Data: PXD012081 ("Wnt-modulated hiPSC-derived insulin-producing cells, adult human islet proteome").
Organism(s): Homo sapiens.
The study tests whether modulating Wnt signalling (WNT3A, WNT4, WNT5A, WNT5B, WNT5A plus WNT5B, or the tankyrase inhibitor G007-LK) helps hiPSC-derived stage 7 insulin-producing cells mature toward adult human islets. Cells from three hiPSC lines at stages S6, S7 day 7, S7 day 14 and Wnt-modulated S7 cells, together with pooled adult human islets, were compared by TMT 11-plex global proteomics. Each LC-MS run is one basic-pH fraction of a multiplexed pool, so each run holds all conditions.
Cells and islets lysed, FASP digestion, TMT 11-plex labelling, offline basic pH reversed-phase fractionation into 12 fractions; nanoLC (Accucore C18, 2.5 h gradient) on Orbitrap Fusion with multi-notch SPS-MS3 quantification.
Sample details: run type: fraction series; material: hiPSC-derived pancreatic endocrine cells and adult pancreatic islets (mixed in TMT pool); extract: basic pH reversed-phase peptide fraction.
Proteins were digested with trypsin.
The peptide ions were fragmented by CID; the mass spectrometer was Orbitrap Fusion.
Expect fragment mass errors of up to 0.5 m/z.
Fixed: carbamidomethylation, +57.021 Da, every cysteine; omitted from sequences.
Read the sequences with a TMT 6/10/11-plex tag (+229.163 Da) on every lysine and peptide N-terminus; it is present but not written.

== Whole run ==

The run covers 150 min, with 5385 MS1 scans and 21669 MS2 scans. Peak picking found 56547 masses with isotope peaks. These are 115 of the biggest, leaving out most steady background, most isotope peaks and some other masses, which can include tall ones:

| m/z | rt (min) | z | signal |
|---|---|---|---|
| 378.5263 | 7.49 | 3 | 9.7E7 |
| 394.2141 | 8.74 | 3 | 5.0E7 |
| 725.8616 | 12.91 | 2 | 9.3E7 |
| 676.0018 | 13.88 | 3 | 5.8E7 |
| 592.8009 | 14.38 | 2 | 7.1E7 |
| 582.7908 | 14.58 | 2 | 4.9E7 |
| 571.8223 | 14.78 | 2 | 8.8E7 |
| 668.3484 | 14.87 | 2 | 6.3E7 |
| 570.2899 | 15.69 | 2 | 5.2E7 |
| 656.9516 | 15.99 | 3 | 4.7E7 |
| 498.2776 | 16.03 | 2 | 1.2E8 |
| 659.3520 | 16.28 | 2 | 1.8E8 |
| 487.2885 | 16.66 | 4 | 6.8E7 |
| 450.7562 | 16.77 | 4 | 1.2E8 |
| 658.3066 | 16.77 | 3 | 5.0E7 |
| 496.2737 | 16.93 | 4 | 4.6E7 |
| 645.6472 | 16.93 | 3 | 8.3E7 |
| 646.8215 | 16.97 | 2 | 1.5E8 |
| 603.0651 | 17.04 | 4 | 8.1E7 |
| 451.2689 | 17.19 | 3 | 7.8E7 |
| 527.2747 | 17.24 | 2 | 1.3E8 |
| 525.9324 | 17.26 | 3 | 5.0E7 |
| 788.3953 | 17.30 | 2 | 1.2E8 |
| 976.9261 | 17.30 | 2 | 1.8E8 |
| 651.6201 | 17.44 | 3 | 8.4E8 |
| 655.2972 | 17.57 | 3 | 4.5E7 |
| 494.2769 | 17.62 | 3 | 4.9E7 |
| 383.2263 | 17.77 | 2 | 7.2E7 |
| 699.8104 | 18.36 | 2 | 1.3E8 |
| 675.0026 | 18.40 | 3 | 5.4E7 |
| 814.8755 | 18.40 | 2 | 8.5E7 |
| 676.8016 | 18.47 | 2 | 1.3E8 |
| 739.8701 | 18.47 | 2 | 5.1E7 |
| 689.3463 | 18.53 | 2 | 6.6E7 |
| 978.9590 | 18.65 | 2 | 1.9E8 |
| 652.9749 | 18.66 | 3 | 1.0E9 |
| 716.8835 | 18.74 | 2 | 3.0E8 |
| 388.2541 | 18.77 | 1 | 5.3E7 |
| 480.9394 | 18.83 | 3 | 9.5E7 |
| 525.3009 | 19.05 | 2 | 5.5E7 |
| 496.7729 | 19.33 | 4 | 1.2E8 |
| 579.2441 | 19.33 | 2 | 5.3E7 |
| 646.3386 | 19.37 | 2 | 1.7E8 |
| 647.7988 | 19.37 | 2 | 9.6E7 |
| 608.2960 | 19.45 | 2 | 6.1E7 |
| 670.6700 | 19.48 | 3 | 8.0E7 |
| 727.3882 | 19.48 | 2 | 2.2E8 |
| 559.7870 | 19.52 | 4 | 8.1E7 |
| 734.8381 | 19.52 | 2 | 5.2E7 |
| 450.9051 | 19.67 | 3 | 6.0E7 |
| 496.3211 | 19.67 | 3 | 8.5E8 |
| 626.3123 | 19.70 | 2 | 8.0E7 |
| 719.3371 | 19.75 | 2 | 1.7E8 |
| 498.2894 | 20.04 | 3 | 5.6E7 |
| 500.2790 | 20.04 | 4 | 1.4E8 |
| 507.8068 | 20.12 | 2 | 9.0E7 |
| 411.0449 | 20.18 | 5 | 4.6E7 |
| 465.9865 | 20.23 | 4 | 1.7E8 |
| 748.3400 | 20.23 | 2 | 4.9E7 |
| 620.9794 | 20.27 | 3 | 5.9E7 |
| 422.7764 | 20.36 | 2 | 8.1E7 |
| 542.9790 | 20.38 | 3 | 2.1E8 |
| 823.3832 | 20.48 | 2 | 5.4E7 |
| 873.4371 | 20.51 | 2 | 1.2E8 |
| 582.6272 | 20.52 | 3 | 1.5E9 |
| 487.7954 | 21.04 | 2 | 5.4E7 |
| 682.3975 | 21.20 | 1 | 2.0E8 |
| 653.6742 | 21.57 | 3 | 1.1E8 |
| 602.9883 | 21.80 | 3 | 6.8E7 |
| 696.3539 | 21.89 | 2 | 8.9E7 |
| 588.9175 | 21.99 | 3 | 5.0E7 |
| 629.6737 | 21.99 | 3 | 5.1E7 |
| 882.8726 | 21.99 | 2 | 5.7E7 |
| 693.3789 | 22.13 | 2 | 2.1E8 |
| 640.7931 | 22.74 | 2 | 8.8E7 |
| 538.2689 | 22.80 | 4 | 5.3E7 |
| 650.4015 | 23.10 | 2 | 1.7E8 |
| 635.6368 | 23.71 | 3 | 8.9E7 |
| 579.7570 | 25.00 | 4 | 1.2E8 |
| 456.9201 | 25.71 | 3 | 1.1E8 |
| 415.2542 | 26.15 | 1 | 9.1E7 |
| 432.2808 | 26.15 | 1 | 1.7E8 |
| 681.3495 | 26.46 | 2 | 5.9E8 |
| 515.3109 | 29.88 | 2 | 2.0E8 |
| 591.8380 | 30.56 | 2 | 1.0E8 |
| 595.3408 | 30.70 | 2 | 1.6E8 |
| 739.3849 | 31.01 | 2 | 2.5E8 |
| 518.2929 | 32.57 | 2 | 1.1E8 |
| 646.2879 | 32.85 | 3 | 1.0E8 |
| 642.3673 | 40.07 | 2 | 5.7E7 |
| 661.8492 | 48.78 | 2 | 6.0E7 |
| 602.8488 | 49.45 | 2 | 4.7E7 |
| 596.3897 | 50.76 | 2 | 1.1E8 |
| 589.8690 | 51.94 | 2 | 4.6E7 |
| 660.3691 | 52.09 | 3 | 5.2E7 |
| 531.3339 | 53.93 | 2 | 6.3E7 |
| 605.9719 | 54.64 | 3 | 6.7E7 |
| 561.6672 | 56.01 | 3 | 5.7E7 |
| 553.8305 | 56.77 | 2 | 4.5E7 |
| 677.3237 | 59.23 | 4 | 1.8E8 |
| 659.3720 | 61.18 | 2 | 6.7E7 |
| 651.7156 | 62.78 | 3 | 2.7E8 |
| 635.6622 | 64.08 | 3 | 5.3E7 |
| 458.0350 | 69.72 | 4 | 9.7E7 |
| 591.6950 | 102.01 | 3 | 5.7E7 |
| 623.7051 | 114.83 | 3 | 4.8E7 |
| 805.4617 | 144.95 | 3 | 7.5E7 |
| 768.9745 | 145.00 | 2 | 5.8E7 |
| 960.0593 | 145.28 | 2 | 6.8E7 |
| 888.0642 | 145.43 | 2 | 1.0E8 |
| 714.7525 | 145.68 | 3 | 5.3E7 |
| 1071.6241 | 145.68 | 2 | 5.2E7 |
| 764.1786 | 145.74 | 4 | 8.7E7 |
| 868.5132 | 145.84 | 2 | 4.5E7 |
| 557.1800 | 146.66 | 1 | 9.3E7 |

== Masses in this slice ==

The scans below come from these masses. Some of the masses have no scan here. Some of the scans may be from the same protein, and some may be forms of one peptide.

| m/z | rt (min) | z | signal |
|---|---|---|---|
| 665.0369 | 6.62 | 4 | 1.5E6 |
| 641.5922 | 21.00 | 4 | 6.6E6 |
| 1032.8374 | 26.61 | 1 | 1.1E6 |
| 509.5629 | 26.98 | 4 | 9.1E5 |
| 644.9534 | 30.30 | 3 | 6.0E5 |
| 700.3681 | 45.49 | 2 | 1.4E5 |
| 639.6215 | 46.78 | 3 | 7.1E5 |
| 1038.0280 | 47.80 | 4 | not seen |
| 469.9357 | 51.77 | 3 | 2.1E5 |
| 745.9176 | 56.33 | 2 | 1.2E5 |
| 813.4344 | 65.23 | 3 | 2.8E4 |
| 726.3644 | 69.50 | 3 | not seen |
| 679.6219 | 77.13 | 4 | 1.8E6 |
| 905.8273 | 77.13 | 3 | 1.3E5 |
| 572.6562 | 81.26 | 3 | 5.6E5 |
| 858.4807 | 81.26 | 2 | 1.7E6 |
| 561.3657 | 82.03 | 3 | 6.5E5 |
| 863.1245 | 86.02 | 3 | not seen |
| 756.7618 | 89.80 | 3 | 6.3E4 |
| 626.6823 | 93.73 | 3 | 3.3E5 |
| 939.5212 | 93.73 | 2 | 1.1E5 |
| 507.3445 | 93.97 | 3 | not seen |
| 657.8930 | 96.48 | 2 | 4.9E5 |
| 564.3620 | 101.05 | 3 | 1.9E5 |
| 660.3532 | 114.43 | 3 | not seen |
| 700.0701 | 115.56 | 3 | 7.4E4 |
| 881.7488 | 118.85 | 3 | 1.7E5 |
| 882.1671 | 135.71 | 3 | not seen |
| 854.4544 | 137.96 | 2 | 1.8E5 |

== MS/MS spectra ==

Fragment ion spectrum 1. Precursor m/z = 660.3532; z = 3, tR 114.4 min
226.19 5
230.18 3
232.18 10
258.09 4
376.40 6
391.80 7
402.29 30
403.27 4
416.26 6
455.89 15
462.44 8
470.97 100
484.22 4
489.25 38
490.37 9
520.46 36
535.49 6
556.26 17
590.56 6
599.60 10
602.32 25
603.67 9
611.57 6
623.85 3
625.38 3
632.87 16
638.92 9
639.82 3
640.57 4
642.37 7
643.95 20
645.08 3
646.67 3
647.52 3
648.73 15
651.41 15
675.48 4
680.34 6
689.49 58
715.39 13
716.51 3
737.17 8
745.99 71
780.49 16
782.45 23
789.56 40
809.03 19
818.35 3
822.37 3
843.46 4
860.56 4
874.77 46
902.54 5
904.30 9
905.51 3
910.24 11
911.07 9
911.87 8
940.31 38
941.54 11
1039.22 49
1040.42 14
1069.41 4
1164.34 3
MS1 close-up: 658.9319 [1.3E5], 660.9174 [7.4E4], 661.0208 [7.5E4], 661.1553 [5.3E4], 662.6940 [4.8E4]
Likeliest peptide: YYPEQEPQLLSGIGR (prob. 99%)
From: Trafficking protein particle complex subunit 12 (TRAPPC12, Q8WVT3)
Ions assigned: [(232.18, "y2 +GR"), (402.29, "y4 +GI"), (489.25, "y5 +S"), (602.32, "y6 +L"), (715.39, "y7 +L"), (843.46, "y8 +Q"), (940.31, "y9 +P"), (470.97, "y9^2"), (1069.41, "y10 +E"), (535.49, "y10^2"), (599.60, "y11^2 +Q"), (556.26, "b2 +YY"), (782.45, "b4 +PE"), (910.24, "b5 +Q"), (455.89, "b5^2"), (1039.22, "b6 +E"), (520.46, "b6^2"), (632.87, "b8^2 +PQ"), (689.49, "b9^2 +L"), (745.99, "b10^2 +L"), (789.56, "b11^2 +S"), (874.77, "b13^2 +GI"), (623.85, "b8-H2O^2"), (680.34, "b9-H2O^2"), (780.49, "b11-H2O^2"), (809.03, "b12-H2O^2"), (625.38, "a3"), (403.27, "y4 13C"), (490.37, "y5 13C"), (716.51, "y7 13C"), (1040.42, "b6 13C")]

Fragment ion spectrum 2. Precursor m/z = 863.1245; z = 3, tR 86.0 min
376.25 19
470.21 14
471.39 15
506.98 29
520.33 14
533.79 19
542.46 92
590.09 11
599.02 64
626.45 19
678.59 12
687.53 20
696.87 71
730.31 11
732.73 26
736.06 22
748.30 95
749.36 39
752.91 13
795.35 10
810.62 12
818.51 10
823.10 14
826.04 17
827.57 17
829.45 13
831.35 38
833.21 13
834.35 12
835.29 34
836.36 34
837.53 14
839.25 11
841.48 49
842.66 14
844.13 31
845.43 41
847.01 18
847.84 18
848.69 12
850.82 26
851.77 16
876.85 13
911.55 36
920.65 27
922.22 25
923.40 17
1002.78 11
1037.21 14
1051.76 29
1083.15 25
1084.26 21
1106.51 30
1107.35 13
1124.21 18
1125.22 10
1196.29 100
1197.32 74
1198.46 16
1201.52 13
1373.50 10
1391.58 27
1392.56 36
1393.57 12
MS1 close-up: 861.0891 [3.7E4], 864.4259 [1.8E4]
Likeliest peptide: AASSPSNPAALPVASDSSPMGSK (prob. 90%)
From: Retinoic acid-induced protein 1 (RAI1, Q7Z5J4)
Ions assigned: [(376.25, "y1 +K"), (748.30, "y5"), (835.29, "y6 +S"), (922.22, "y7 +S"), (1037.21, "y8 +D"), (1124.21, "y9 +S"), (1391.58, "y12 +PVA"), (752.91, "y13^2 +L"), (844.13, "b7"), (1196.29, "b11"), (599.02, "b11^2"), (1392.56, "b13 +PV"), (696.87, "b13^2"), (732.73, "b14^2 +A"), (833.21, "b16^2 +SD"), (876.85, "b17^2 +S"), (1106.51, "b22^2"), (911.55, "b18-H2O^2"), (730.31, "b6 or y5-H2O"), (749.36, "y5 13C"), (923.40, "y7 13C"), (1125.22, "y9 13C"), (1197.32, "b11 13C"), (1393.57, "b13 13C")]

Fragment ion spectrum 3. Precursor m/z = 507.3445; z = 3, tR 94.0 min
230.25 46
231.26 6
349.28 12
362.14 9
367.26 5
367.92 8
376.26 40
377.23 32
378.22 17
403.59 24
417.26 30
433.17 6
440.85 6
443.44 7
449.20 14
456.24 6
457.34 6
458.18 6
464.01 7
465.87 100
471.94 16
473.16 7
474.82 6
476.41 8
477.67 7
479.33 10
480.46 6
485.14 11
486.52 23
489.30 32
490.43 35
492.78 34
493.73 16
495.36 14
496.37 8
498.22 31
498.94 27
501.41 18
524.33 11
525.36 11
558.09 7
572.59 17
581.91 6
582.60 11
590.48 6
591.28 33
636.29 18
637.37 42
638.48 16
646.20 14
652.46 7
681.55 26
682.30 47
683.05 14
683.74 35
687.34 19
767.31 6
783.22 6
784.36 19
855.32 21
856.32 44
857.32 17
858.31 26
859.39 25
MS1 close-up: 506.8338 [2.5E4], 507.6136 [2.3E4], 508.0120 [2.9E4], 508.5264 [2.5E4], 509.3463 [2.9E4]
Likeliest peptide: FKVPTLK (prob. 99%)
From: Pseudouridylate synthase PUS7L (PUS7L, Q9H0K6)
Ions assigned: [(376.26, "y1 +K"), (489.30, "y2 +L"), (590.48, "y3 +T"), (687.34, "y4 +P"), (572.59, "y6^2 +KV"), (367.92, "b2^2 +FK"), (417.26, "b3^2 +V"), (465.87, "b4^2 +P"), (349.28, "a1"), (501.41, "precursor-H2O^3")]

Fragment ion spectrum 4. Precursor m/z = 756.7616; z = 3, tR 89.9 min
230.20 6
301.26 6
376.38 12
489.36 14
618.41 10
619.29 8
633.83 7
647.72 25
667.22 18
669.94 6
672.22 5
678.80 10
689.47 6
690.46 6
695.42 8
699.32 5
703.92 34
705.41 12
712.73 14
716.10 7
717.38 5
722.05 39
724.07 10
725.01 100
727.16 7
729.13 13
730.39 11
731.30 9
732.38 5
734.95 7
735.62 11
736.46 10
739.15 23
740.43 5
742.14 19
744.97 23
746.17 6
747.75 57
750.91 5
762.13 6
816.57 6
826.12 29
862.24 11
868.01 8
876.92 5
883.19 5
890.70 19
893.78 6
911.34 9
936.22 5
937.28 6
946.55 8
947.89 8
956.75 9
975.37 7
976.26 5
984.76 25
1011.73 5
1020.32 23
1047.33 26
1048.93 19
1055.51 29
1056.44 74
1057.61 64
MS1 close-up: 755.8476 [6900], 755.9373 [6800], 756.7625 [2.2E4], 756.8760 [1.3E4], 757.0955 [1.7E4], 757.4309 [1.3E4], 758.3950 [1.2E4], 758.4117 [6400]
Likeliest peptide: AFGNSTEKLDEELK (prob. 99%)
From: Ubiquitin carboxyl-terminal hydrolase 16 (USP16, Q9Y5T5)
Ions assigned: [(376.38, "y1 +K"), (489.36, "y2 +L"), (618.41, "y3 +E"), (747.75, "y4 +E"), (667.22, "y7^2 +KLD"), (911.34, "y12^2"), (984.76, "y13^2 +F"), (301.26, "b1 +A"), (647.72, "b8^2"), (703.92, "b9^2 +L"), (890.70, "b12^2 +DEE"), (730.39, "y4-NH3"), (689.47, "b5-NH3"), (750.91, "precursor-H2O^3")]

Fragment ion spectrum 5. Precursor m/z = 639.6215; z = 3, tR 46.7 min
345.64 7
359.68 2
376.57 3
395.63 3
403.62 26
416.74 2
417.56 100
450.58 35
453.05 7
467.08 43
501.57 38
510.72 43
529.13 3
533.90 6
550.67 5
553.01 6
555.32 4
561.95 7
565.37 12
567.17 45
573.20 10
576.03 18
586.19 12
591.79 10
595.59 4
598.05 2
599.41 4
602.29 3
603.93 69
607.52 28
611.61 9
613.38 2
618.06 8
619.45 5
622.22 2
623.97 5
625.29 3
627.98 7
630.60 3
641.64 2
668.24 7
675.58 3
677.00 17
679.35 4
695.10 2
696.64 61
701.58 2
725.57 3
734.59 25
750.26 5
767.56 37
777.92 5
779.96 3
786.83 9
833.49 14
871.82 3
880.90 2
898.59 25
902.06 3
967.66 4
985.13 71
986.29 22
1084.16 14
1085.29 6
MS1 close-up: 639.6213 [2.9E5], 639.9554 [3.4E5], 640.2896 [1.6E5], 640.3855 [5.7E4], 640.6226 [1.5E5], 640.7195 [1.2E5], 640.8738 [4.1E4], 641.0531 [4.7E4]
Likeliest peptide: DMGYHVSMMADSTSR (prob. 99%)
From: V-type proton ATPase catalytic subunit A (ATP6V1A, P38606)
Ions assigned: [(565.37, "y5"), (767.56, "y7 +MA"), (898.59, "y8 +M"), (611.61, "y11^2 +HVS"), (786.83, "y14^2 +MGY"), (696.64, "b4"), (833.49, "b5 +H"), (417.56, "b5^2"), (467.08, "b6^2 +V"), (510.72, "b7^2 +S"), (576.03, "b8^2 +M"), (641.64, "b9^2 +M"), (677.00, "b10^2 +A"), (734.59, "b11^2 +D"), (619.45, "y6-NH3"), (501.57, "b7-H2O^2"), (567.17, "b8-H2O^2")]

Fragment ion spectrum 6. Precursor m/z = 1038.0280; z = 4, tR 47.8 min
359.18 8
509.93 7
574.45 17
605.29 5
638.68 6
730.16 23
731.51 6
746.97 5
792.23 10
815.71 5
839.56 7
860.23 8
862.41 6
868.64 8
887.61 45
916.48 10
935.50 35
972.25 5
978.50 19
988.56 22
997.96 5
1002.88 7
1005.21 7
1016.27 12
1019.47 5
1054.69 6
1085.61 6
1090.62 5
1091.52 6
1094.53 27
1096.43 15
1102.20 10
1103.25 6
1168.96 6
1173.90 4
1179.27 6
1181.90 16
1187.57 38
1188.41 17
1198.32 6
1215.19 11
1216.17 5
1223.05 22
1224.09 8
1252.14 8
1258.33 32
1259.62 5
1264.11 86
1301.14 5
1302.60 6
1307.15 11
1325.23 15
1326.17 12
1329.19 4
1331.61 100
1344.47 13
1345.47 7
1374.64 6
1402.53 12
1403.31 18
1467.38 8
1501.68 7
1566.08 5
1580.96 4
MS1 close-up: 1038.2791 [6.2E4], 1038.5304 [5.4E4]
Likeliest peptide: EPTSSEQGGLEGSGSAAGEGKPALSEEERQEQTK via the M+1 peak (prob. 99%)
From: UBX domain-containing protein 1 (UBXN1, Q04323)
Ions assigned: [(605.29, "y3 +QTK"), (862.41, "y5 +QE"), (574.45, "y7^2 +ER"), (638.68, "y8^2 +E"), (746.97, "y10^2 +SE"), (1094.53, "y15^2"), (1187.57, "y17^2 +GE"), (792.23, "y17^3"), (1223.05, "y18^2 +A"), (815.71, "y18^3"), (1402.53, "y23^2"), (935.50, "y23^3"), (1467.38, "y24^2 +E"), (978.50, "y24^3"), (1016.27, "y25^3 +L"), (1580.96, "y27^2 +GG"), (1168.96, "y30^3 +SEQ"), (1264.11, "y33^3 +PTS"), (860.23, "b6"), (1102.20, "b9 +QGG"), (1344.47, "b11 +LE"), (1181.90, "b31^3"), (1198.32, "b10-NH3"), (916.48, "b18^2 or y22^3"), (1258.33, "y19^2 or b33^3"), (1103.25, "b9 13C"), (1345.47, "b11 13C")]

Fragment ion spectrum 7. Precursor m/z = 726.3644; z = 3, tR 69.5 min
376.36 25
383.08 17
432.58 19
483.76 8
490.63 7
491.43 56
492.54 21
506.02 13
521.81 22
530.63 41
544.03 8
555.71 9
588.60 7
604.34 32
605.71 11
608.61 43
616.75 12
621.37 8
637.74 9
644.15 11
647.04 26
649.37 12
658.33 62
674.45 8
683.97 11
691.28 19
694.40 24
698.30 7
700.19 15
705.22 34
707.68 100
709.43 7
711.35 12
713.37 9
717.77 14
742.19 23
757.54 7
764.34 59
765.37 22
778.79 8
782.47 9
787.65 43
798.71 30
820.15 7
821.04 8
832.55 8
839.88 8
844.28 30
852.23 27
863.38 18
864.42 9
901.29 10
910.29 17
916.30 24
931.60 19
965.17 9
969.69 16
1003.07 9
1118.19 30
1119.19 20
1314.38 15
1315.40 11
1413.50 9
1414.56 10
Likeliest peptide: QEGTDNEDPVVCLDK (prob. 99%)
From: Sickle tail protein homolog (KIAA1217, Q5T5P2)
Ions assigned: [(376.36, "y1 +K"), (491.43, "y2 +D"), (604.34, "y3 +L"), (764.34, "y4 +C"), (863.38, "y5 +V"), (530.63, "y7^2 +PV"), (709.43, "y10^2 +NED"), (910.29, "y14^2"), (608.61, "b9^2"), (1314.38, "b10 +V"), (1413.50, "b11 +V"), (707.68, "b11^2"), (787.65, "b12^2 +C"), (844.28, "b13^2 +L"), (698.30, "b11-H2O^2"), (492.54, "y2 13C"), (765.37, "y4 13C"), (864.42, "y5 13C"), (1315.40, "b10 13C")]

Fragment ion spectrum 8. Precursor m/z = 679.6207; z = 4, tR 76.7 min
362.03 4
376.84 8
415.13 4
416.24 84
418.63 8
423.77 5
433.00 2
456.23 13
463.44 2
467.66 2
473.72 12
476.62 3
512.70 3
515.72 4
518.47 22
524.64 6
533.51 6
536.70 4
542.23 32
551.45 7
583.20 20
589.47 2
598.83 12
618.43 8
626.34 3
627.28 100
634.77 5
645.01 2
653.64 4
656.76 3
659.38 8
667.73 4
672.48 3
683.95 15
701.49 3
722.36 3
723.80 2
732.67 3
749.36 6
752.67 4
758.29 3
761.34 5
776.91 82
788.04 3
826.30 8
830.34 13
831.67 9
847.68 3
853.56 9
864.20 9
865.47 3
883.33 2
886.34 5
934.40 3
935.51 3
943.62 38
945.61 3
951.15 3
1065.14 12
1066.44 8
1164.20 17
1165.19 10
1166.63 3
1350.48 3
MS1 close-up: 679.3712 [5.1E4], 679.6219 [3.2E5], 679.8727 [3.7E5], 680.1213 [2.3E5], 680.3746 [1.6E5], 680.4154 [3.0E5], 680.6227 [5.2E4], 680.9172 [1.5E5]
Likeliest peptide: ESSTDDSNVWIGLHDPKK (prob. 99%)
From: Lithostathine-1-beta (REG1B, P48304)
Ions assigned: [(830.34, "y3 +PKK"), (416.24, "y3^2"), (473.72, "y4^2 +D"), (542.23, "y5^2 +H"), (627.28, "y7^2 +GL"), (776.91, "y9^2 +WI"), (864.20, "b6"), (951.15, "b7 +S"), (1065.14, "b8 +N"), (1164.20, "b9 +V"), (1350.48, "b10 +W"), (943.62, "b15^2"), (1165.19, "b9 13C")]

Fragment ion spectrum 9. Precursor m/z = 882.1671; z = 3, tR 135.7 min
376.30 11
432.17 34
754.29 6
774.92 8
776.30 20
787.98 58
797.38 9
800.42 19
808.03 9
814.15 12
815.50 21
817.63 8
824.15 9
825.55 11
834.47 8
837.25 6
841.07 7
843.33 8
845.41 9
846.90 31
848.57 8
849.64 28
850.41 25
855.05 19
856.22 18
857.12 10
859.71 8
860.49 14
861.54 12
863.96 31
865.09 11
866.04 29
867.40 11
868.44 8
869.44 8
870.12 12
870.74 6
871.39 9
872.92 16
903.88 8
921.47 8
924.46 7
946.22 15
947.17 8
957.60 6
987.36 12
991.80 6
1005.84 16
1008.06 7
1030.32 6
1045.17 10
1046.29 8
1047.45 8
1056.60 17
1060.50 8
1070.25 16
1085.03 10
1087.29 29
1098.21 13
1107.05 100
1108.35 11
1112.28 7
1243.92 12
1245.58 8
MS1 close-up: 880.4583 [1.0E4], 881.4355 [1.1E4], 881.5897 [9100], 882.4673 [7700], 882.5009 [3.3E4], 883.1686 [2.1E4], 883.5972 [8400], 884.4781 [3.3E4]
Likeliest peptide: SN(+0.98)TPILVDGKDVMPEVNK (prob. 98%)
From: Glucose-6-phosphate isomerase (GPI, P06744)
Ions assigned: [(946.22, "y6"), (1045.17, "y7 +V"), (787.98, "y10^2 +GKD"), (845.41, "y11^2 +D"), (1008.06, "y14^2 +ILV"), (1056.60, "y15^2 +P"), (1107.05, "y16^2 +T"), (432.17, "b2 +SN(+0.98)"), (1070.25, "b8"), (800.42, "b11^2 +GKD"), (849.64, "b12^2 +V"), (947.17, "y6 13C"), (1046.29, "y7 13C")]

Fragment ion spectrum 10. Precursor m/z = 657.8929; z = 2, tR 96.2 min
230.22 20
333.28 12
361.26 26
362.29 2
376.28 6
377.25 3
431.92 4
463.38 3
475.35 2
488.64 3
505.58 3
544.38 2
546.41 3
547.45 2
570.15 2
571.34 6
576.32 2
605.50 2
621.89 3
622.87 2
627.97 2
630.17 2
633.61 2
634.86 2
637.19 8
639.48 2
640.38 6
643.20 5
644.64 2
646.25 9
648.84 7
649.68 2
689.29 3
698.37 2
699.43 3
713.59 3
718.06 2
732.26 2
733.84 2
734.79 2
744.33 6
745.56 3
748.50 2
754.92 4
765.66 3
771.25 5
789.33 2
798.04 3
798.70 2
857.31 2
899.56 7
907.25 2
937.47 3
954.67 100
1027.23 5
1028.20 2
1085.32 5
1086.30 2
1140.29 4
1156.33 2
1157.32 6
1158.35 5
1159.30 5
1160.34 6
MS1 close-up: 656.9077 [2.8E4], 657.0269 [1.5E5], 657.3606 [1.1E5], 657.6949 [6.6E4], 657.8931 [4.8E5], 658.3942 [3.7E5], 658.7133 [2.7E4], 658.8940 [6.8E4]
Likeliest peptide: MPISLQQIR (prob. 99%)
From: Protein polybromo-1 (PBRM1, Q86U86)
Ions assigned: [(744.33, "y6"), (954.67, "y8 +PI"), (361.26, "b1 +M"), (571.34, "b3 +PI"), (899.56, "b6 +SLQ"), (937.47, "y8-NH3"), (333.28, "a1"), (648.84, "precursor-H2O^2"), (362.29, "b1 13C")]

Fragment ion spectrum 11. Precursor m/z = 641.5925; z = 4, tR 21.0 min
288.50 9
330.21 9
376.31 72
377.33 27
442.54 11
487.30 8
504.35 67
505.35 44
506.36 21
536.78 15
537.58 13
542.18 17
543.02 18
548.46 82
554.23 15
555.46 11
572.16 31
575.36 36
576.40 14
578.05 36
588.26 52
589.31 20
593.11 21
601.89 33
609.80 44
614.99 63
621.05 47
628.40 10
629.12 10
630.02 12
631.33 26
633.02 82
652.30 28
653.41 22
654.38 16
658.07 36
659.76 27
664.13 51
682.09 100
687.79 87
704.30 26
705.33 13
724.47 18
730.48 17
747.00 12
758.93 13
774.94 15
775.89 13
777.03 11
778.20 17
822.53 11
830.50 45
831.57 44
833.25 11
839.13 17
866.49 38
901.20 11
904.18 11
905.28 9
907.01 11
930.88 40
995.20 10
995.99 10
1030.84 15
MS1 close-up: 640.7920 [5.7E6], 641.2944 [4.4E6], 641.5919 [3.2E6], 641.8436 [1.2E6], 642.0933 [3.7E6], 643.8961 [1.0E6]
Likeliest peptide: EGTAPSENGETKAEEAQK (prob. 99%)
From: High mobility group nucleosome-binding domain-containing protein 3 (HMGN3, Q15651)
Ions assigned: [(376.31, "y1 +K"), (504.35, "y2 +Q"), (575.36, "y3 +A"), (704.30, "y4 +E"), (833.25, "y5 +E"), (682.09, "y8^2 +TKA"), (774.94, "y10^2 +GE"), (588.26, "b4"), (536.78, "b9^2"), (830.50, "b12^2 +ETK"), (930.88, "b14^2 +AE"), (995.20, "b15^2 +E"), (1030.84, "b16^2 +A"), (487.30, "y2-NH3"), (377.33, "y1 13C"), (576.40, "y3 13C"), (589.31, "b4 13C"), (705.33, "y4 13C")]

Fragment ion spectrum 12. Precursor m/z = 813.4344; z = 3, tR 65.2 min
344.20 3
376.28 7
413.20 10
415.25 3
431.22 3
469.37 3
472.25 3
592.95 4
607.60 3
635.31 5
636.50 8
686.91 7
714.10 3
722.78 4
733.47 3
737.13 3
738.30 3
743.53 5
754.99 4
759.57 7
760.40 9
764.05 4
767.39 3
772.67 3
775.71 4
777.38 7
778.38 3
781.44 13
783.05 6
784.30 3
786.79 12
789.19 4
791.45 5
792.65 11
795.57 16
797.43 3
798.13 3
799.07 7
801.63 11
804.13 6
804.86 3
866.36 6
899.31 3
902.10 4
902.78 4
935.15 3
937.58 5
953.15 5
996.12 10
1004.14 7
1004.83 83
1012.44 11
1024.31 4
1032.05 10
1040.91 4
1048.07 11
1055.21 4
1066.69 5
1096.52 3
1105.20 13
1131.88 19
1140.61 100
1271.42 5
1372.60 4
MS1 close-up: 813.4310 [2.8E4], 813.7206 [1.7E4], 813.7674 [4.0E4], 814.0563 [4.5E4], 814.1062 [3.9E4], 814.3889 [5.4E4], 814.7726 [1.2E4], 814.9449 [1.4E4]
Likeliest peptide: NAGYCASLTSCSGFKK (prob. 99%)
From: Lithostathine-1-beta (REG1B, P48304)
Ions assigned: [(376.28, "y1 +K"), (733.47, "y2 +K"), (937.58, "y4 +GF"), (686.91, "y8^2"), (743.53, "y9^2 +L"), (786.79, "y10^2 +S"), (1012.44, "y14^2"), (1048.07, "y15^2 +A"), (344.20, "b1 +N"), (415.25, "b2 +A"), (472.25, "b3 +G"), (635.31, "b4 +Y"), (795.57, "b5 +C"), (866.36, "b6 +A"), (1066.69, "b8 +SL"), (1032.05, "b15^2"), (777.38, "b5-H2O")]

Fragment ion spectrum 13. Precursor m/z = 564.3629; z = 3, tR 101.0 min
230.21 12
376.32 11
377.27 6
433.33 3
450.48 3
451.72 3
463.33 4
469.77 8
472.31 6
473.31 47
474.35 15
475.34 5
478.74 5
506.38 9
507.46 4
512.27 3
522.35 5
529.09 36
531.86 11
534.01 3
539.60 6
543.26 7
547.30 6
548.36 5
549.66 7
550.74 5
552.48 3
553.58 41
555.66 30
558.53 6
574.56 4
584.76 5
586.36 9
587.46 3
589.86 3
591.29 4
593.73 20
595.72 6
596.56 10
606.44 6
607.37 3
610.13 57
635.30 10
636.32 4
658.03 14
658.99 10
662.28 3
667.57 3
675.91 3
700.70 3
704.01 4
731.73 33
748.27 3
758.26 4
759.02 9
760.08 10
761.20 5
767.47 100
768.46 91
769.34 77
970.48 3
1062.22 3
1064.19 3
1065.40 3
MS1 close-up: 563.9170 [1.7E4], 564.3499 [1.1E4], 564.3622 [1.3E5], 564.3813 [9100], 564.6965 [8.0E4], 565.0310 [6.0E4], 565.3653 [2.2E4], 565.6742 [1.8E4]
Likeliest peptide: FEELKIPK (prob. 99%)
From: Ubiquitin domain-containing protein 2 (UBTD2, Q8WUN7)
Ions assigned: [(376.32, "y1 +K"), (473.31, "y2 +P"), (586.36, "y3 +I"), (472.31, "y4^2 +K"), (529.09, "y5^2 +L"), (593.73, "y6^2 +E"), (658.03, "y7^2 +E"), (506.38, "b2 +FE"), (635.30, "b3 +E"), (553.58, "b5^2 +LK"), (610.13, "b6^2 +I"), (474.35, "y2 13C"), (507.46, "b2 13C"), (587.46, "y3 13C"), (636.32, "b3 13C")]

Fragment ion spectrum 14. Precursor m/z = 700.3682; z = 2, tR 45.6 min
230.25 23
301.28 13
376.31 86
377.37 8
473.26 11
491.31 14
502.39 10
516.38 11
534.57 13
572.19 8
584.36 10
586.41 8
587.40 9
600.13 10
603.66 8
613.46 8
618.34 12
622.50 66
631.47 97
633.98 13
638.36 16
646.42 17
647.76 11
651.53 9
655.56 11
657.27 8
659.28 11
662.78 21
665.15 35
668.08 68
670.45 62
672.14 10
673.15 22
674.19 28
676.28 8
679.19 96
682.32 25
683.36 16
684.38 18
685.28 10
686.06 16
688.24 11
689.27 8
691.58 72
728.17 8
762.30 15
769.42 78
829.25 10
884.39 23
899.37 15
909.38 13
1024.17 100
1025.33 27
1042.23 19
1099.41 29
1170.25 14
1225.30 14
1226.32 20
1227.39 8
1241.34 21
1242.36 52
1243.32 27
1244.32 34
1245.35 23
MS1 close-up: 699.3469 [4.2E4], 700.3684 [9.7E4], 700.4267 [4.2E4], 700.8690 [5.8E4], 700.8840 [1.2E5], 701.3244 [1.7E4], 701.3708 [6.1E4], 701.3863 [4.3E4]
Likeliest peptide: ASQDMFDK (prob. 99%)
From: Hydroxymethylglutaryl-CoA synthase, mitochondrial (HMGCS2, P54868)
Ions assigned: [(376.31, "y1 +K"), (491.31, "y2 +D"), (638.36, "y3 +F"), (769.42, "y4 +M"), (884.39, "y5 +D"), (1099.41, "y7 +SQ"), (301.28, "b1 +A"), (516.38, "b3 +SQ"), (631.47, "b4 +D"), (762.30, "b5 +M"), (909.38, "b6 +F"), (473.26, "y2-H2O"), (691.58, "precursor-H2O^2"), (377.37, "y1 13C")]

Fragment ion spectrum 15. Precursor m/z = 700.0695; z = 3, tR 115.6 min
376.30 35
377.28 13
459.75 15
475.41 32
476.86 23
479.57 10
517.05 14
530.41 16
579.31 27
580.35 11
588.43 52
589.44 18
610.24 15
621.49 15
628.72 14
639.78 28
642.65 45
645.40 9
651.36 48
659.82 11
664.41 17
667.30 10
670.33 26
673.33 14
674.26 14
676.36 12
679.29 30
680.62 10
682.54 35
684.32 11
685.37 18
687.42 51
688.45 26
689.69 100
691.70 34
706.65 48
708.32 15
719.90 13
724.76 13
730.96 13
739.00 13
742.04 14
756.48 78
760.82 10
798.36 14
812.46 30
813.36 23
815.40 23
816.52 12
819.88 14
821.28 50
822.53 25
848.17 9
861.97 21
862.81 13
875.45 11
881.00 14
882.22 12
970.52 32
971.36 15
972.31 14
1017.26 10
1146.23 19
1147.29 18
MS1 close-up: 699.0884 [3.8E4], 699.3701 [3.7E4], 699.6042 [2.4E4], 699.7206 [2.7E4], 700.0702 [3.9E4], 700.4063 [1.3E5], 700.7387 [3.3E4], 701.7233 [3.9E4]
Likeliest peptide: FSDEIPVEHQVLVK (prob. 99%)
From: Secretory carrier-associated membrane protein 4 (SCAMP4, Q969E2)
Ions assigned: [(376.30, "y1 +K"), (475.41, "y2 +V"), (588.43, "y3 +L"), (687.42, "y4 +V"), (815.40, "y5 +Q"), (579.31, "b3 +FSD"), (708.32, "b4 +E"), (821.28, "b5 +I"), (642.65, "b9^2"), (706.65, "b10^2 +Q"), (812.46, "b12^2 +VL"), (861.97, "b13^2 or y13^2"), (580.35, "b3 13C"), (589.44, "y3 13C"), (688.45, "y4 13C"), (816.52, "y5 13C")]

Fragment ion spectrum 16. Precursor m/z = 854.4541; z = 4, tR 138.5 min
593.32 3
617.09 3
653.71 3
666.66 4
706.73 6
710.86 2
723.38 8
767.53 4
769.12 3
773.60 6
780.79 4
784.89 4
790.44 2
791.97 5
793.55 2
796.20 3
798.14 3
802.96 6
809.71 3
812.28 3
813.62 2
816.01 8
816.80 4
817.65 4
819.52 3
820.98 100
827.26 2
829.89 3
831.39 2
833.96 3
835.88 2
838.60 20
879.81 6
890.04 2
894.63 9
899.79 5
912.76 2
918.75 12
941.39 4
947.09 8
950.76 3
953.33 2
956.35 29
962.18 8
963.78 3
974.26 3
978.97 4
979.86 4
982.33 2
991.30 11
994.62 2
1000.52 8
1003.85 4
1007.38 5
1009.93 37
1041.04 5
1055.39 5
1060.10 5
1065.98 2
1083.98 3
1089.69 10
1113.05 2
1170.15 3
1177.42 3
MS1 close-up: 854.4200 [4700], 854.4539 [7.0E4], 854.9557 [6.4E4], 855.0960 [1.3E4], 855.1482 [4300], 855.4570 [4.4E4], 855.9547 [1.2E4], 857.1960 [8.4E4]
Likeliest peptide: unidentified

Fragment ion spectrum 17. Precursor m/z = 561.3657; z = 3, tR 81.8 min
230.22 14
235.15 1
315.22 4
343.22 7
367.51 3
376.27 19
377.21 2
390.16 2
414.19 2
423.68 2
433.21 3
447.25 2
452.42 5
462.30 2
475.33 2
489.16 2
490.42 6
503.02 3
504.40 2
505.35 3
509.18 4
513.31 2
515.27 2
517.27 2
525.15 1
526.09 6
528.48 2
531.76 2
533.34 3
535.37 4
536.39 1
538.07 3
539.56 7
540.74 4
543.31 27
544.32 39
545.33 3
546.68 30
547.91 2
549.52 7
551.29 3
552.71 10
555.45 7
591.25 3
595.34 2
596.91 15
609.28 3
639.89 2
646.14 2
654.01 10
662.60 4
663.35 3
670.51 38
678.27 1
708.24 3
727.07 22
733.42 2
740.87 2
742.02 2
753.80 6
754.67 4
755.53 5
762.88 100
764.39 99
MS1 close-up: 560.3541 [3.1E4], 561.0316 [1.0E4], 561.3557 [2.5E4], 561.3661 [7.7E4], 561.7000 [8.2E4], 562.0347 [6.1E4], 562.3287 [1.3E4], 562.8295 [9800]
Likeliest peptide: LFTSTGLKK (prob. 99%)
From: A-kinase anchor protein 12 (AKAP12, Q02952)
Ions assigned: [(376.27, "y1 +K"), (733.42, "y2 +K"), (452.42, "y4^2 +GL"), (503.02, "y5^2 +T"), (546.68, "y6^2 +S"), (596.91, "y7^2 +T"), (670.51, "y8^2 +F"), (343.22, "b1 +L"), (490.42, "b2 +F"), (591.25, "b3 +T"), (654.01, "b8^2"), (315.22, "a1"), (377.21, "y1 13C")]

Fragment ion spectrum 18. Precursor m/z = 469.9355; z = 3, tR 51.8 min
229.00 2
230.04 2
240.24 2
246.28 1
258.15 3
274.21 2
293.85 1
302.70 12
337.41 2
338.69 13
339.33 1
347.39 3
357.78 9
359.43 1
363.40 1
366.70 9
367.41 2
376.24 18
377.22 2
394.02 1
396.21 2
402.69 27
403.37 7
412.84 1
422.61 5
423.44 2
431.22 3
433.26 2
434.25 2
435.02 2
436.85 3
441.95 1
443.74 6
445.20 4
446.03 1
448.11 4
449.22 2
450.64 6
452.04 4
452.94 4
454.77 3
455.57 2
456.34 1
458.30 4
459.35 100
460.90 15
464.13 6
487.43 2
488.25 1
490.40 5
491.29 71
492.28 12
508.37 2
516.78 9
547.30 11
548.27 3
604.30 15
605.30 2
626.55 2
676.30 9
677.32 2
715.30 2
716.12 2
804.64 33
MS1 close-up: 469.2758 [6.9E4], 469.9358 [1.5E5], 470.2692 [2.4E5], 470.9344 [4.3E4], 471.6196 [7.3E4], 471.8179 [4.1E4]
Likeliest peptide: SMVEQLDK (prob. 99%)
From: BRCA2 and CDKN1A-interacting protein (BCCIP, Q9P287)
Ions assigned: [(376.24, "y1 +K"), (491.29, "y2 +D"), (604.30, "y3 +L"), (302.70, "y3^2"), (366.70, "y4^2 +Q"), (547.30, "b3 +SMV"), (676.30, "b4 +E"), (338.69, "b4^2"), (402.69, "b5^2 +Q"), (459.35, "b6^2 +L"), (516.78, "b7^2 +D"), (357.78, "y4-H2O^2"), (377.22, "y1 13C"), (492.28, "y2 13C"), (548.27, "b3 13C"), (605.30, "y3 13C"), (677.32, "b4 13C")]

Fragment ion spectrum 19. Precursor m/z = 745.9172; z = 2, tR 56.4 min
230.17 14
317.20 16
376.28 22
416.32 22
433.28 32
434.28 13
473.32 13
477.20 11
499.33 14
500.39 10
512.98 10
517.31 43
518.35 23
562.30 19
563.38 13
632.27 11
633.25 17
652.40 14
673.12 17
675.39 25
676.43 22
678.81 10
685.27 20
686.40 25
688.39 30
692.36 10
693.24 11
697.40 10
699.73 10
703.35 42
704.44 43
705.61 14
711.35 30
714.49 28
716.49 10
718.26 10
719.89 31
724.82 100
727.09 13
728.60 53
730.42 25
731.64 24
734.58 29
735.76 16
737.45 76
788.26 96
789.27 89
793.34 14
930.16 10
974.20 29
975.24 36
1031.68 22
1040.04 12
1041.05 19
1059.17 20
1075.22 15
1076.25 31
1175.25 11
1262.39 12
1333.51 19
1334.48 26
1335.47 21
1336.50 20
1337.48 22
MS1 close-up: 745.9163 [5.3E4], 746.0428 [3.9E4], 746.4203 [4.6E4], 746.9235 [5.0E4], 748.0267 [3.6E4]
Likeliest peptide: SVTWPEEGK (prob. 99%)
From: Serine/threonine-protein phosphatase 1 regulatory subunit 10 (PPP1R10, Q96QC0)
Ions assigned: [(376.28, "y1 +K"), (433.28, "y2 +G"), (562.30, "y3 +E"), (788.26, "y5 +PE"), (317.20, "b1 +S"), (416.32, "b2 +V"), (517.31, "b3 +T"), (703.35, "b4 +W"), (499.33, "b3-H2O"), (685.27, "b4-H2O"), (675.39, "a4")]

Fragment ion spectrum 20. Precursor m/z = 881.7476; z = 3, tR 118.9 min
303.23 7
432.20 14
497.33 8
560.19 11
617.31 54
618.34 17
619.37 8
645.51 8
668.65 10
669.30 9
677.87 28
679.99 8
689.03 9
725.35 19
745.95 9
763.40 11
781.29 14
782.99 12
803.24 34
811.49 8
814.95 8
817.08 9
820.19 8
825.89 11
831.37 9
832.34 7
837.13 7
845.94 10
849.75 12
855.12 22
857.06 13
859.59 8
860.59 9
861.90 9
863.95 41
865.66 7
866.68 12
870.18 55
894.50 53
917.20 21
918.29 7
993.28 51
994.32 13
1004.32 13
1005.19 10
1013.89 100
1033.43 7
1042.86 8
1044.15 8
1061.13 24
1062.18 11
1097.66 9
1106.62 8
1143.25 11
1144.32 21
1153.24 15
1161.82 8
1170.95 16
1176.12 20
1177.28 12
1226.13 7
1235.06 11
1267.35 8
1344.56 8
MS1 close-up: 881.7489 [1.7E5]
Likeliest peptide: FSESTIVCNSLDGSNWGQEQR (prob. 99%)
From: Galectin-2 (LGALS2, P05162)
Ions assigned: [(303.23, "y2 +QR"), (432.20, "y3 +E"), (560.19, "y4 +Q"), (617.31, "y5 +G"), (803.24, "y6 +W"), (917.20, "y7 +N"), (1004.32, "y8 +S"), (1061.13, "y9 +G"), (645.51, "y11^2 +LD"), (689.03, "y12^2 +S"), (745.95, "y13^2 +N"), (825.89, "y14^2 +C"), (781.29, "b5"), (894.50, "b6 +I"), (993.28, "b7 +V"), (497.33, "b7^2"), (1267.35, "b9 +CN"), (677.87, "b10^2 +S"), (820.19, "b13^2 +LDG"), (863.95, "b14^2 +S"), (1013.89, "b16^2 +NW"), (1042.86, "b17^2 +G"), (1106.62, "b18^2 +Q"), (1170.95, "b19^2 +E"), (1235.06, "b20^2 +Q"), (668.65, "b10-H2O^2"), (725.35, "b11-H2O^2"), (782.99, "b12-H2O^2"), (811.49, "b13-H2O^2"), (1033.43, "b17-H2O^2"), (1097.66, "b18-H2O^2"), (1161.82, "b19-H2O^2"), (1226.13, "b20-H2O^2"), (618.34, "y5 13C"), (918.29, "y7 13C"), (994.32, "b7 13C"), (1005.19, "y8 13C"), (1062.18, "y9 13C")]

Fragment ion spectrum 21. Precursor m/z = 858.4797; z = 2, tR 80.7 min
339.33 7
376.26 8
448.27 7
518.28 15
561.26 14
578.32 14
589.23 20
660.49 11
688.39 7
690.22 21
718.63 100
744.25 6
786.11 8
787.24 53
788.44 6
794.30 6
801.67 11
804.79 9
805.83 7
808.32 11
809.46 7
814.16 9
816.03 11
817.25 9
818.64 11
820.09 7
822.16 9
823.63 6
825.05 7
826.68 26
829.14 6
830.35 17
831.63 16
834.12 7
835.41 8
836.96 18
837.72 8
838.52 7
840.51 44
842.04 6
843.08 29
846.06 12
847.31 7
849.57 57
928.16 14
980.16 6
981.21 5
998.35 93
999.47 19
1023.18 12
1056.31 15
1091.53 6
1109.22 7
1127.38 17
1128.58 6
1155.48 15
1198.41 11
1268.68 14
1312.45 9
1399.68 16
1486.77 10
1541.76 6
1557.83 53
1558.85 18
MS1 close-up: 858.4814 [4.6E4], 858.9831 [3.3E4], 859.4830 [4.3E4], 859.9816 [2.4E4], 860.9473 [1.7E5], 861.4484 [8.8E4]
Likeliest peptide: SSNAEPLQVLSVSR (prob. 99%)
From: Chymotrypsin-like protease CTRL-1 (CTRL, P40313)
Ions assigned: [(448.27, "y4"), (561.26, "y5 +L"), (660.49, "y6 +V"), (998.35, "y9 +PLQ"), (1127.38, "y10 +E"), (1198.41, "y11 +A"), (1312.45, "y12 +N"), (1399.68, "y13 +S"), (518.28, "b3 +SSN"), (589.23, "b4 +A"), (718.63, "b5 +E"), (1056.31, "b8 +PLQ"), (1155.48, "b9 +V"), (1268.68, "b10 +L"), (1541.76, "b13 +SVS"), (376.26, "a2"), (690.22, "a5"), (787.24, "a6"), (849.57, "precursor-H2O^2"), (999.47, "y9 13C"), (1128.58, "y10 13C")]

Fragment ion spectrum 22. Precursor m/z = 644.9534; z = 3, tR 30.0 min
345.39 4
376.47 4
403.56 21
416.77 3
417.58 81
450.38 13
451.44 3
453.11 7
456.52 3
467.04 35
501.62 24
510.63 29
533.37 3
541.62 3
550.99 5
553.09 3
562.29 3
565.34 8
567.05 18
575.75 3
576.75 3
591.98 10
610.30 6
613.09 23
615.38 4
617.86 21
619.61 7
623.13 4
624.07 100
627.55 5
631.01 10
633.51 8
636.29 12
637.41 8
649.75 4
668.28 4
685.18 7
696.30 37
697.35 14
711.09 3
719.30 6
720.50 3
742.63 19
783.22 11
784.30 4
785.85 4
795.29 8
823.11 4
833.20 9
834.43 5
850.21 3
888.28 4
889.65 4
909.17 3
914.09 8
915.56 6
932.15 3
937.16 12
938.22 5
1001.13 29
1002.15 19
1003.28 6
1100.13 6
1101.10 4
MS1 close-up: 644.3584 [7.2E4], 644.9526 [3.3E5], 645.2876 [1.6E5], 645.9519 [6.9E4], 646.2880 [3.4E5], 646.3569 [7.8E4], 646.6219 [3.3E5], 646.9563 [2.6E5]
Against scan 5, the neutral mass is about 16.00 Da heavier. The peaks in common include that scan's b4, b5, b5^2, b6^2, b7^2, b8^2 and y5. Moved by the same mass, divided by the ion's charge: scan 5's b11^2 to 742.63, y7 to 783.22, y14^2 to 795.29.
Likeliest peptide: DMGYHVSMM(+15.99)ADSTSR (prob. 98%)
From: V-type proton ATPase catalytic subunit A (ATP6V1A, P38606)
Ions assigned: [(450.38, "y4"), (565.34, "y5 +D"), (636.29, "y6 +A"), (783.22, "y7 +M(+15.99)"), (795.29, "y14^2"), (533.37, "b3 +DMG"), (696.30, "b4 +Y"), (833.20, "b5 +H"), (417.58, "b5^2"), (467.04, "b6^2 +V"), (510.63, "b7^2 +S"), (575.75, "b8^2 +M"), (742.63, "b11^2 +M(+15.99)AD"), (501.62, "y9^2 or b7-H2O^2"), (451.44, "y4 13C"), (697.35, "b4 13C"), (784.30, "y7 13C")]

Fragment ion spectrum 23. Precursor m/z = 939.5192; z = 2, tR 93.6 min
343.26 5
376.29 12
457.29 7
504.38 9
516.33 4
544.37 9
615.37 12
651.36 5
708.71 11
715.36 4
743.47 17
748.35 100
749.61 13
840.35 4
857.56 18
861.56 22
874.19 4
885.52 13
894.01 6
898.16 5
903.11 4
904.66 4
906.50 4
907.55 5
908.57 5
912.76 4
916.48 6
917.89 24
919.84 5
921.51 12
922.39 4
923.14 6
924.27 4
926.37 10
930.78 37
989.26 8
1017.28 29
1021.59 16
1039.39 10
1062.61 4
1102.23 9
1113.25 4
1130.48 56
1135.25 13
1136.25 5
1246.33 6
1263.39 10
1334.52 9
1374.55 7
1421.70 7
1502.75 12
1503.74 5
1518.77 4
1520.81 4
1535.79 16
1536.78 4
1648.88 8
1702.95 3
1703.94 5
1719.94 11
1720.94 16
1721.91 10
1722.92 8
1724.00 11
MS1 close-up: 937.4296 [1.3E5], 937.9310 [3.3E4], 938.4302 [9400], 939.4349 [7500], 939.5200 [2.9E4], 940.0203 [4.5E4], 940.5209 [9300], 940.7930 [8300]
Likeliest peptide: LNSAQNCLPFQK (prob. 99%)
From: Phosphoinositide 3-kinase regulatory subunit 4 (PIK3R4, Q99570)
Ions assigned: [(376.29, "y1 +K"), (504.38, "y2 +Q"), (651.36, "y3 +F"), (748.35, "y4 +P"), (861.56, "y5 +L"), (1021.59, "y6 +C"), (1421.70, "y10"), (1535.79, "y11 +N"), (343.26, "b1 +L"), (457.29, "b2 +N"), (544.37, "b3 +S"), (615.37, "b4 +A"), (743.47, "b5 +Q"), (857.56, "b6 +N"), (1130.48, "b8 +CL"), (1502.75, "b11 +PFQ"), (1518.77, "y11-NH3"), (840.35, "b6-NH3"), (516.33, "a3"), (715.36, "a5"), (930.78, "precursor-H2O^2"), (1503.74, "b11 13C"), (1536.78, "y11 13C")]

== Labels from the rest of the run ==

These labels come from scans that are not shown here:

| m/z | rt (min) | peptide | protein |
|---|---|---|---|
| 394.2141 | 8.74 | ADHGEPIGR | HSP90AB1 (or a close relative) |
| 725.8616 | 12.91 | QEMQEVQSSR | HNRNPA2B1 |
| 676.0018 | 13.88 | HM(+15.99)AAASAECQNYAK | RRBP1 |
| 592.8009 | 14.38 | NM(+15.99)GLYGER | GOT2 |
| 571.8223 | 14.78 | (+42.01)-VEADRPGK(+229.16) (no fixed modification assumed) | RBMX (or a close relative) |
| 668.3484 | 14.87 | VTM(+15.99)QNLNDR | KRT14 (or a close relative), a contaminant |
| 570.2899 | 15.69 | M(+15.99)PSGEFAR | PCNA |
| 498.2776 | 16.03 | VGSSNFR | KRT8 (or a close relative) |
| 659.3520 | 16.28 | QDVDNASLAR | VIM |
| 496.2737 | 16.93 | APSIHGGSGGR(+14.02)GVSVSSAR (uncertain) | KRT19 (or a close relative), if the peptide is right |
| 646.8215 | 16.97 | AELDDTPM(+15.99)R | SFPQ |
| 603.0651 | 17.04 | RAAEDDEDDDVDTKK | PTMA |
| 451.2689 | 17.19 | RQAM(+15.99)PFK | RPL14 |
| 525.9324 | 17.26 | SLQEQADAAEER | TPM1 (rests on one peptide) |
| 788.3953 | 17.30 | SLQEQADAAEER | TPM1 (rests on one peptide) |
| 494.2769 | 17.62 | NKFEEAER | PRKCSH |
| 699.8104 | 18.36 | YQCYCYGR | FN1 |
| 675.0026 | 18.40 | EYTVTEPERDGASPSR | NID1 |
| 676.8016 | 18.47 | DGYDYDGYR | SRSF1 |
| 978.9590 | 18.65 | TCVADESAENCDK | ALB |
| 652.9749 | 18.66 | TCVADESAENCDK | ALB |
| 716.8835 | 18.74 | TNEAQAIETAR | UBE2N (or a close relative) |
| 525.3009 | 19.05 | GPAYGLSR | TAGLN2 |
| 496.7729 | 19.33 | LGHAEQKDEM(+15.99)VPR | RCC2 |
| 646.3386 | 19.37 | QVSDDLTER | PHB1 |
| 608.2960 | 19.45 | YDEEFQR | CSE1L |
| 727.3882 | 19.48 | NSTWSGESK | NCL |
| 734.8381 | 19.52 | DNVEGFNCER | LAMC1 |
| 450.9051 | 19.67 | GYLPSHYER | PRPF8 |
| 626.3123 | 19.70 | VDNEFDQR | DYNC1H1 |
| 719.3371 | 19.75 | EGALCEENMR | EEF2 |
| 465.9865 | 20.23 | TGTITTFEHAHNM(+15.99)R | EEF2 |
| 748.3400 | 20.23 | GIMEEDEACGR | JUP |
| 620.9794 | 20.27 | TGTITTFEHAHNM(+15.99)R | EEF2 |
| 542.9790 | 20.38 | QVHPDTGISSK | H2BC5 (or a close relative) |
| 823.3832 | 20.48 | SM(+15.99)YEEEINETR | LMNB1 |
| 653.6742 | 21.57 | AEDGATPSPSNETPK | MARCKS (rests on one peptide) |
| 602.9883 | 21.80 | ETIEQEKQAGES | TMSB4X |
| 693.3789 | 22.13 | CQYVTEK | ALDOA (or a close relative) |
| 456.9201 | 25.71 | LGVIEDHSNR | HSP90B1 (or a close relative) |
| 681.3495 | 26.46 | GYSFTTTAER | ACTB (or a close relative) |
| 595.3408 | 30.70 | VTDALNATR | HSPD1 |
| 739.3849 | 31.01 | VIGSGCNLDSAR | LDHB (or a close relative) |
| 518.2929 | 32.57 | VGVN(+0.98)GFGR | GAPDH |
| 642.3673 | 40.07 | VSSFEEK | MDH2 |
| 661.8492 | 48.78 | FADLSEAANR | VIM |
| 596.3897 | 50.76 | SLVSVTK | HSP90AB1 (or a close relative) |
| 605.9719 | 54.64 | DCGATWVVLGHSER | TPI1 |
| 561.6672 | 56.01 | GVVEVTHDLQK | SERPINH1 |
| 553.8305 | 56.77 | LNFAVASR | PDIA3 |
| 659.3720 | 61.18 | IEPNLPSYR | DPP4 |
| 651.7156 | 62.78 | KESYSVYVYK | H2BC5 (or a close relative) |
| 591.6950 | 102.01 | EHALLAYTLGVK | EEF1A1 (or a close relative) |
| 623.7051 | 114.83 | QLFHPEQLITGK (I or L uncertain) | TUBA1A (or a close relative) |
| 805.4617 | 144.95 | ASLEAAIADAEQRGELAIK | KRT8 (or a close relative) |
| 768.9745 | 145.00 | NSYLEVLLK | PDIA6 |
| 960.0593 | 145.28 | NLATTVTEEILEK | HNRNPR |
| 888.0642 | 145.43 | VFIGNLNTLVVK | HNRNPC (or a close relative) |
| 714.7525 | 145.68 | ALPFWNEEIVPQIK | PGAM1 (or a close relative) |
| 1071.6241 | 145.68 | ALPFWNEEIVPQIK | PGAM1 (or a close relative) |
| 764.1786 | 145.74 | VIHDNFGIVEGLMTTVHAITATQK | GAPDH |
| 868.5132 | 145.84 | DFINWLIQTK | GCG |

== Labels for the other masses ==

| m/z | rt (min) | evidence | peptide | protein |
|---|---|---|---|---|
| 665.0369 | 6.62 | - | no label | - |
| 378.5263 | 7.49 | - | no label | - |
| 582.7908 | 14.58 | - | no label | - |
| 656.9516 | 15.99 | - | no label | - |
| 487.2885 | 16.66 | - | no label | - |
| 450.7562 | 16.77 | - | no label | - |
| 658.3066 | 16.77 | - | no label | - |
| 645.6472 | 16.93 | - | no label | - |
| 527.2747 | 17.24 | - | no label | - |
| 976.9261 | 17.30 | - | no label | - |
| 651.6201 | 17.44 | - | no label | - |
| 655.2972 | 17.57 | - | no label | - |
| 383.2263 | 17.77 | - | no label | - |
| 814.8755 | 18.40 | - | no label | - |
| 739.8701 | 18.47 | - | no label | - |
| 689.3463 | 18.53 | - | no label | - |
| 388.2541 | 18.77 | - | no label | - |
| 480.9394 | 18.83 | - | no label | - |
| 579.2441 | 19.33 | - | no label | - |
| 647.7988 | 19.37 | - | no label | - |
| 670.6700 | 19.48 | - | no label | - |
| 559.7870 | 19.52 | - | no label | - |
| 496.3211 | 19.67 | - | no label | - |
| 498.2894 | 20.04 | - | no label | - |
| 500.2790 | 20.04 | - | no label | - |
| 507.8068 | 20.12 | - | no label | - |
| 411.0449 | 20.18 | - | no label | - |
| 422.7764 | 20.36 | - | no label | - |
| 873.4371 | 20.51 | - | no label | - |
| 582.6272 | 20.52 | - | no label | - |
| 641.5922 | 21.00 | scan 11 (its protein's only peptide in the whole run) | EGTAPSENGETKAEEAQK | HMGN3 (rests on one peptide) |
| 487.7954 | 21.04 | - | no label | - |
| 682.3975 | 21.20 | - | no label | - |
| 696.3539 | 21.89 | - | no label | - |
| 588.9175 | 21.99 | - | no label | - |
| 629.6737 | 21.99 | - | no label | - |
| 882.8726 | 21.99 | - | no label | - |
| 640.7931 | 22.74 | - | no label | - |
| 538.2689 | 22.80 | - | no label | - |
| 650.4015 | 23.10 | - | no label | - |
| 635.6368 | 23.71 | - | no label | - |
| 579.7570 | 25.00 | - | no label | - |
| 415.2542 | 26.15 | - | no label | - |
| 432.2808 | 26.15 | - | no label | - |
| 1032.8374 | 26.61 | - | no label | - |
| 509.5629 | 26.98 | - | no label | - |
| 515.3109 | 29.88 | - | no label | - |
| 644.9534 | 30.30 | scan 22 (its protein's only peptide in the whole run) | DMGYHVSMM(+15.99)ADSTSR | ATP6V1A (rests on one peptide) |
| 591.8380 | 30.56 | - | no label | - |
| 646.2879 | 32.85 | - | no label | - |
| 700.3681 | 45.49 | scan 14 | ASQDMFDK | HMGCS2 |
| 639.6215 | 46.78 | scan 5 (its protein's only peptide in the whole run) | DMGYHVSMMADSTSR | ATP6V1A (rests on one peptide) |
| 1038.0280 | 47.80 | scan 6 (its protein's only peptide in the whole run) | EPTSSEQGGLEGSGSAAGEGKPALSEEERQEQTK via the M+1 peak | UBXN1 (rests on one peptide) |
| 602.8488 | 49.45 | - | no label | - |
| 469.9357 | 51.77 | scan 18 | SMVEQLDK | BCCIP |
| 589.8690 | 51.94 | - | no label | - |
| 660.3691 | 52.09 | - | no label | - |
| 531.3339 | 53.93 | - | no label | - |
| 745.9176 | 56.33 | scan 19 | SVTWPEEGK | PPP1R10 |
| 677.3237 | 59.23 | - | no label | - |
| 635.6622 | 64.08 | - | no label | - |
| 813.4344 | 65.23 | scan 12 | NAGYCASLTSCSGFKK | REG1B |
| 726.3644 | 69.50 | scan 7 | QEGTDNEDPVVCLDK | KIAA1217 |
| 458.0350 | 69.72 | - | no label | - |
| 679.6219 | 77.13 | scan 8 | ESSTDDSNVWIGLHDPKK | REG1B |
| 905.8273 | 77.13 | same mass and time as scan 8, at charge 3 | ESSTDDSNVWIGLHDPKK | REG1B |
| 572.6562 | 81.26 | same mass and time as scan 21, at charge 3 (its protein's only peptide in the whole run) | SSNAEPLQVLSVSR | CTRL (rests on one peptide) |
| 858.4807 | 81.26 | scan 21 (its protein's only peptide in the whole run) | SSNAEPLQVLSVSR | CTRL (rests on one peptide) |
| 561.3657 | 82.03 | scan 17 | LFTSTGLKK | AKAP12 |
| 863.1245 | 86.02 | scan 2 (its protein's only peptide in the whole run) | AASSPSNPAALPVASDSSPMGSK | RAI1 (rests on one peptide) |
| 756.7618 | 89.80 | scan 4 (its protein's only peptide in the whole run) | AFGNSTEKLDEELK | USP16 (rests on one peptide) |
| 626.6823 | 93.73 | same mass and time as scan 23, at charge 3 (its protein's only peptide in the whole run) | LNSAQNCLPFQK | PIK3R4 (rests on one peptide) |
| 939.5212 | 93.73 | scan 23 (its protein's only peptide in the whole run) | LNSAQNCLPFQK | PIK3R4 (rests on one peptide) |
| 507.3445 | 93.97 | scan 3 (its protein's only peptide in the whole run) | FKVPTLK | PUS7L (rests on one peptide) |
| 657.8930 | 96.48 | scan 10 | MPISLQQIR | PBRM1 |
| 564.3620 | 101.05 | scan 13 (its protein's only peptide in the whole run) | FEELKIPK | UBTD2 (rests on one peptide) |
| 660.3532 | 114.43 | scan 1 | YYPEQEPQLLSGIGR | TRAPPC12 |
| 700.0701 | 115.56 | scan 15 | FSDEIPVEHQVLVK | SCAMP4 |
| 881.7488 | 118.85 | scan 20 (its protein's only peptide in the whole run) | FSESTIVCNSLDGSNWGQEQR | LGALS2 (rests on one peptide) |
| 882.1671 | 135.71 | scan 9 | SN(+0.98)TPILVDGKDVMPEVNK | GPI |
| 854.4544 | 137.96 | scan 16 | no label | - |
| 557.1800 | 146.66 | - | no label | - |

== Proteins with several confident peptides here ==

- Scans 8 and 12: 2 peptides of Lithostathine-1-beta (REG1B, P48304). These scans cover residues 90-107 and 133-148 of its 166 residues.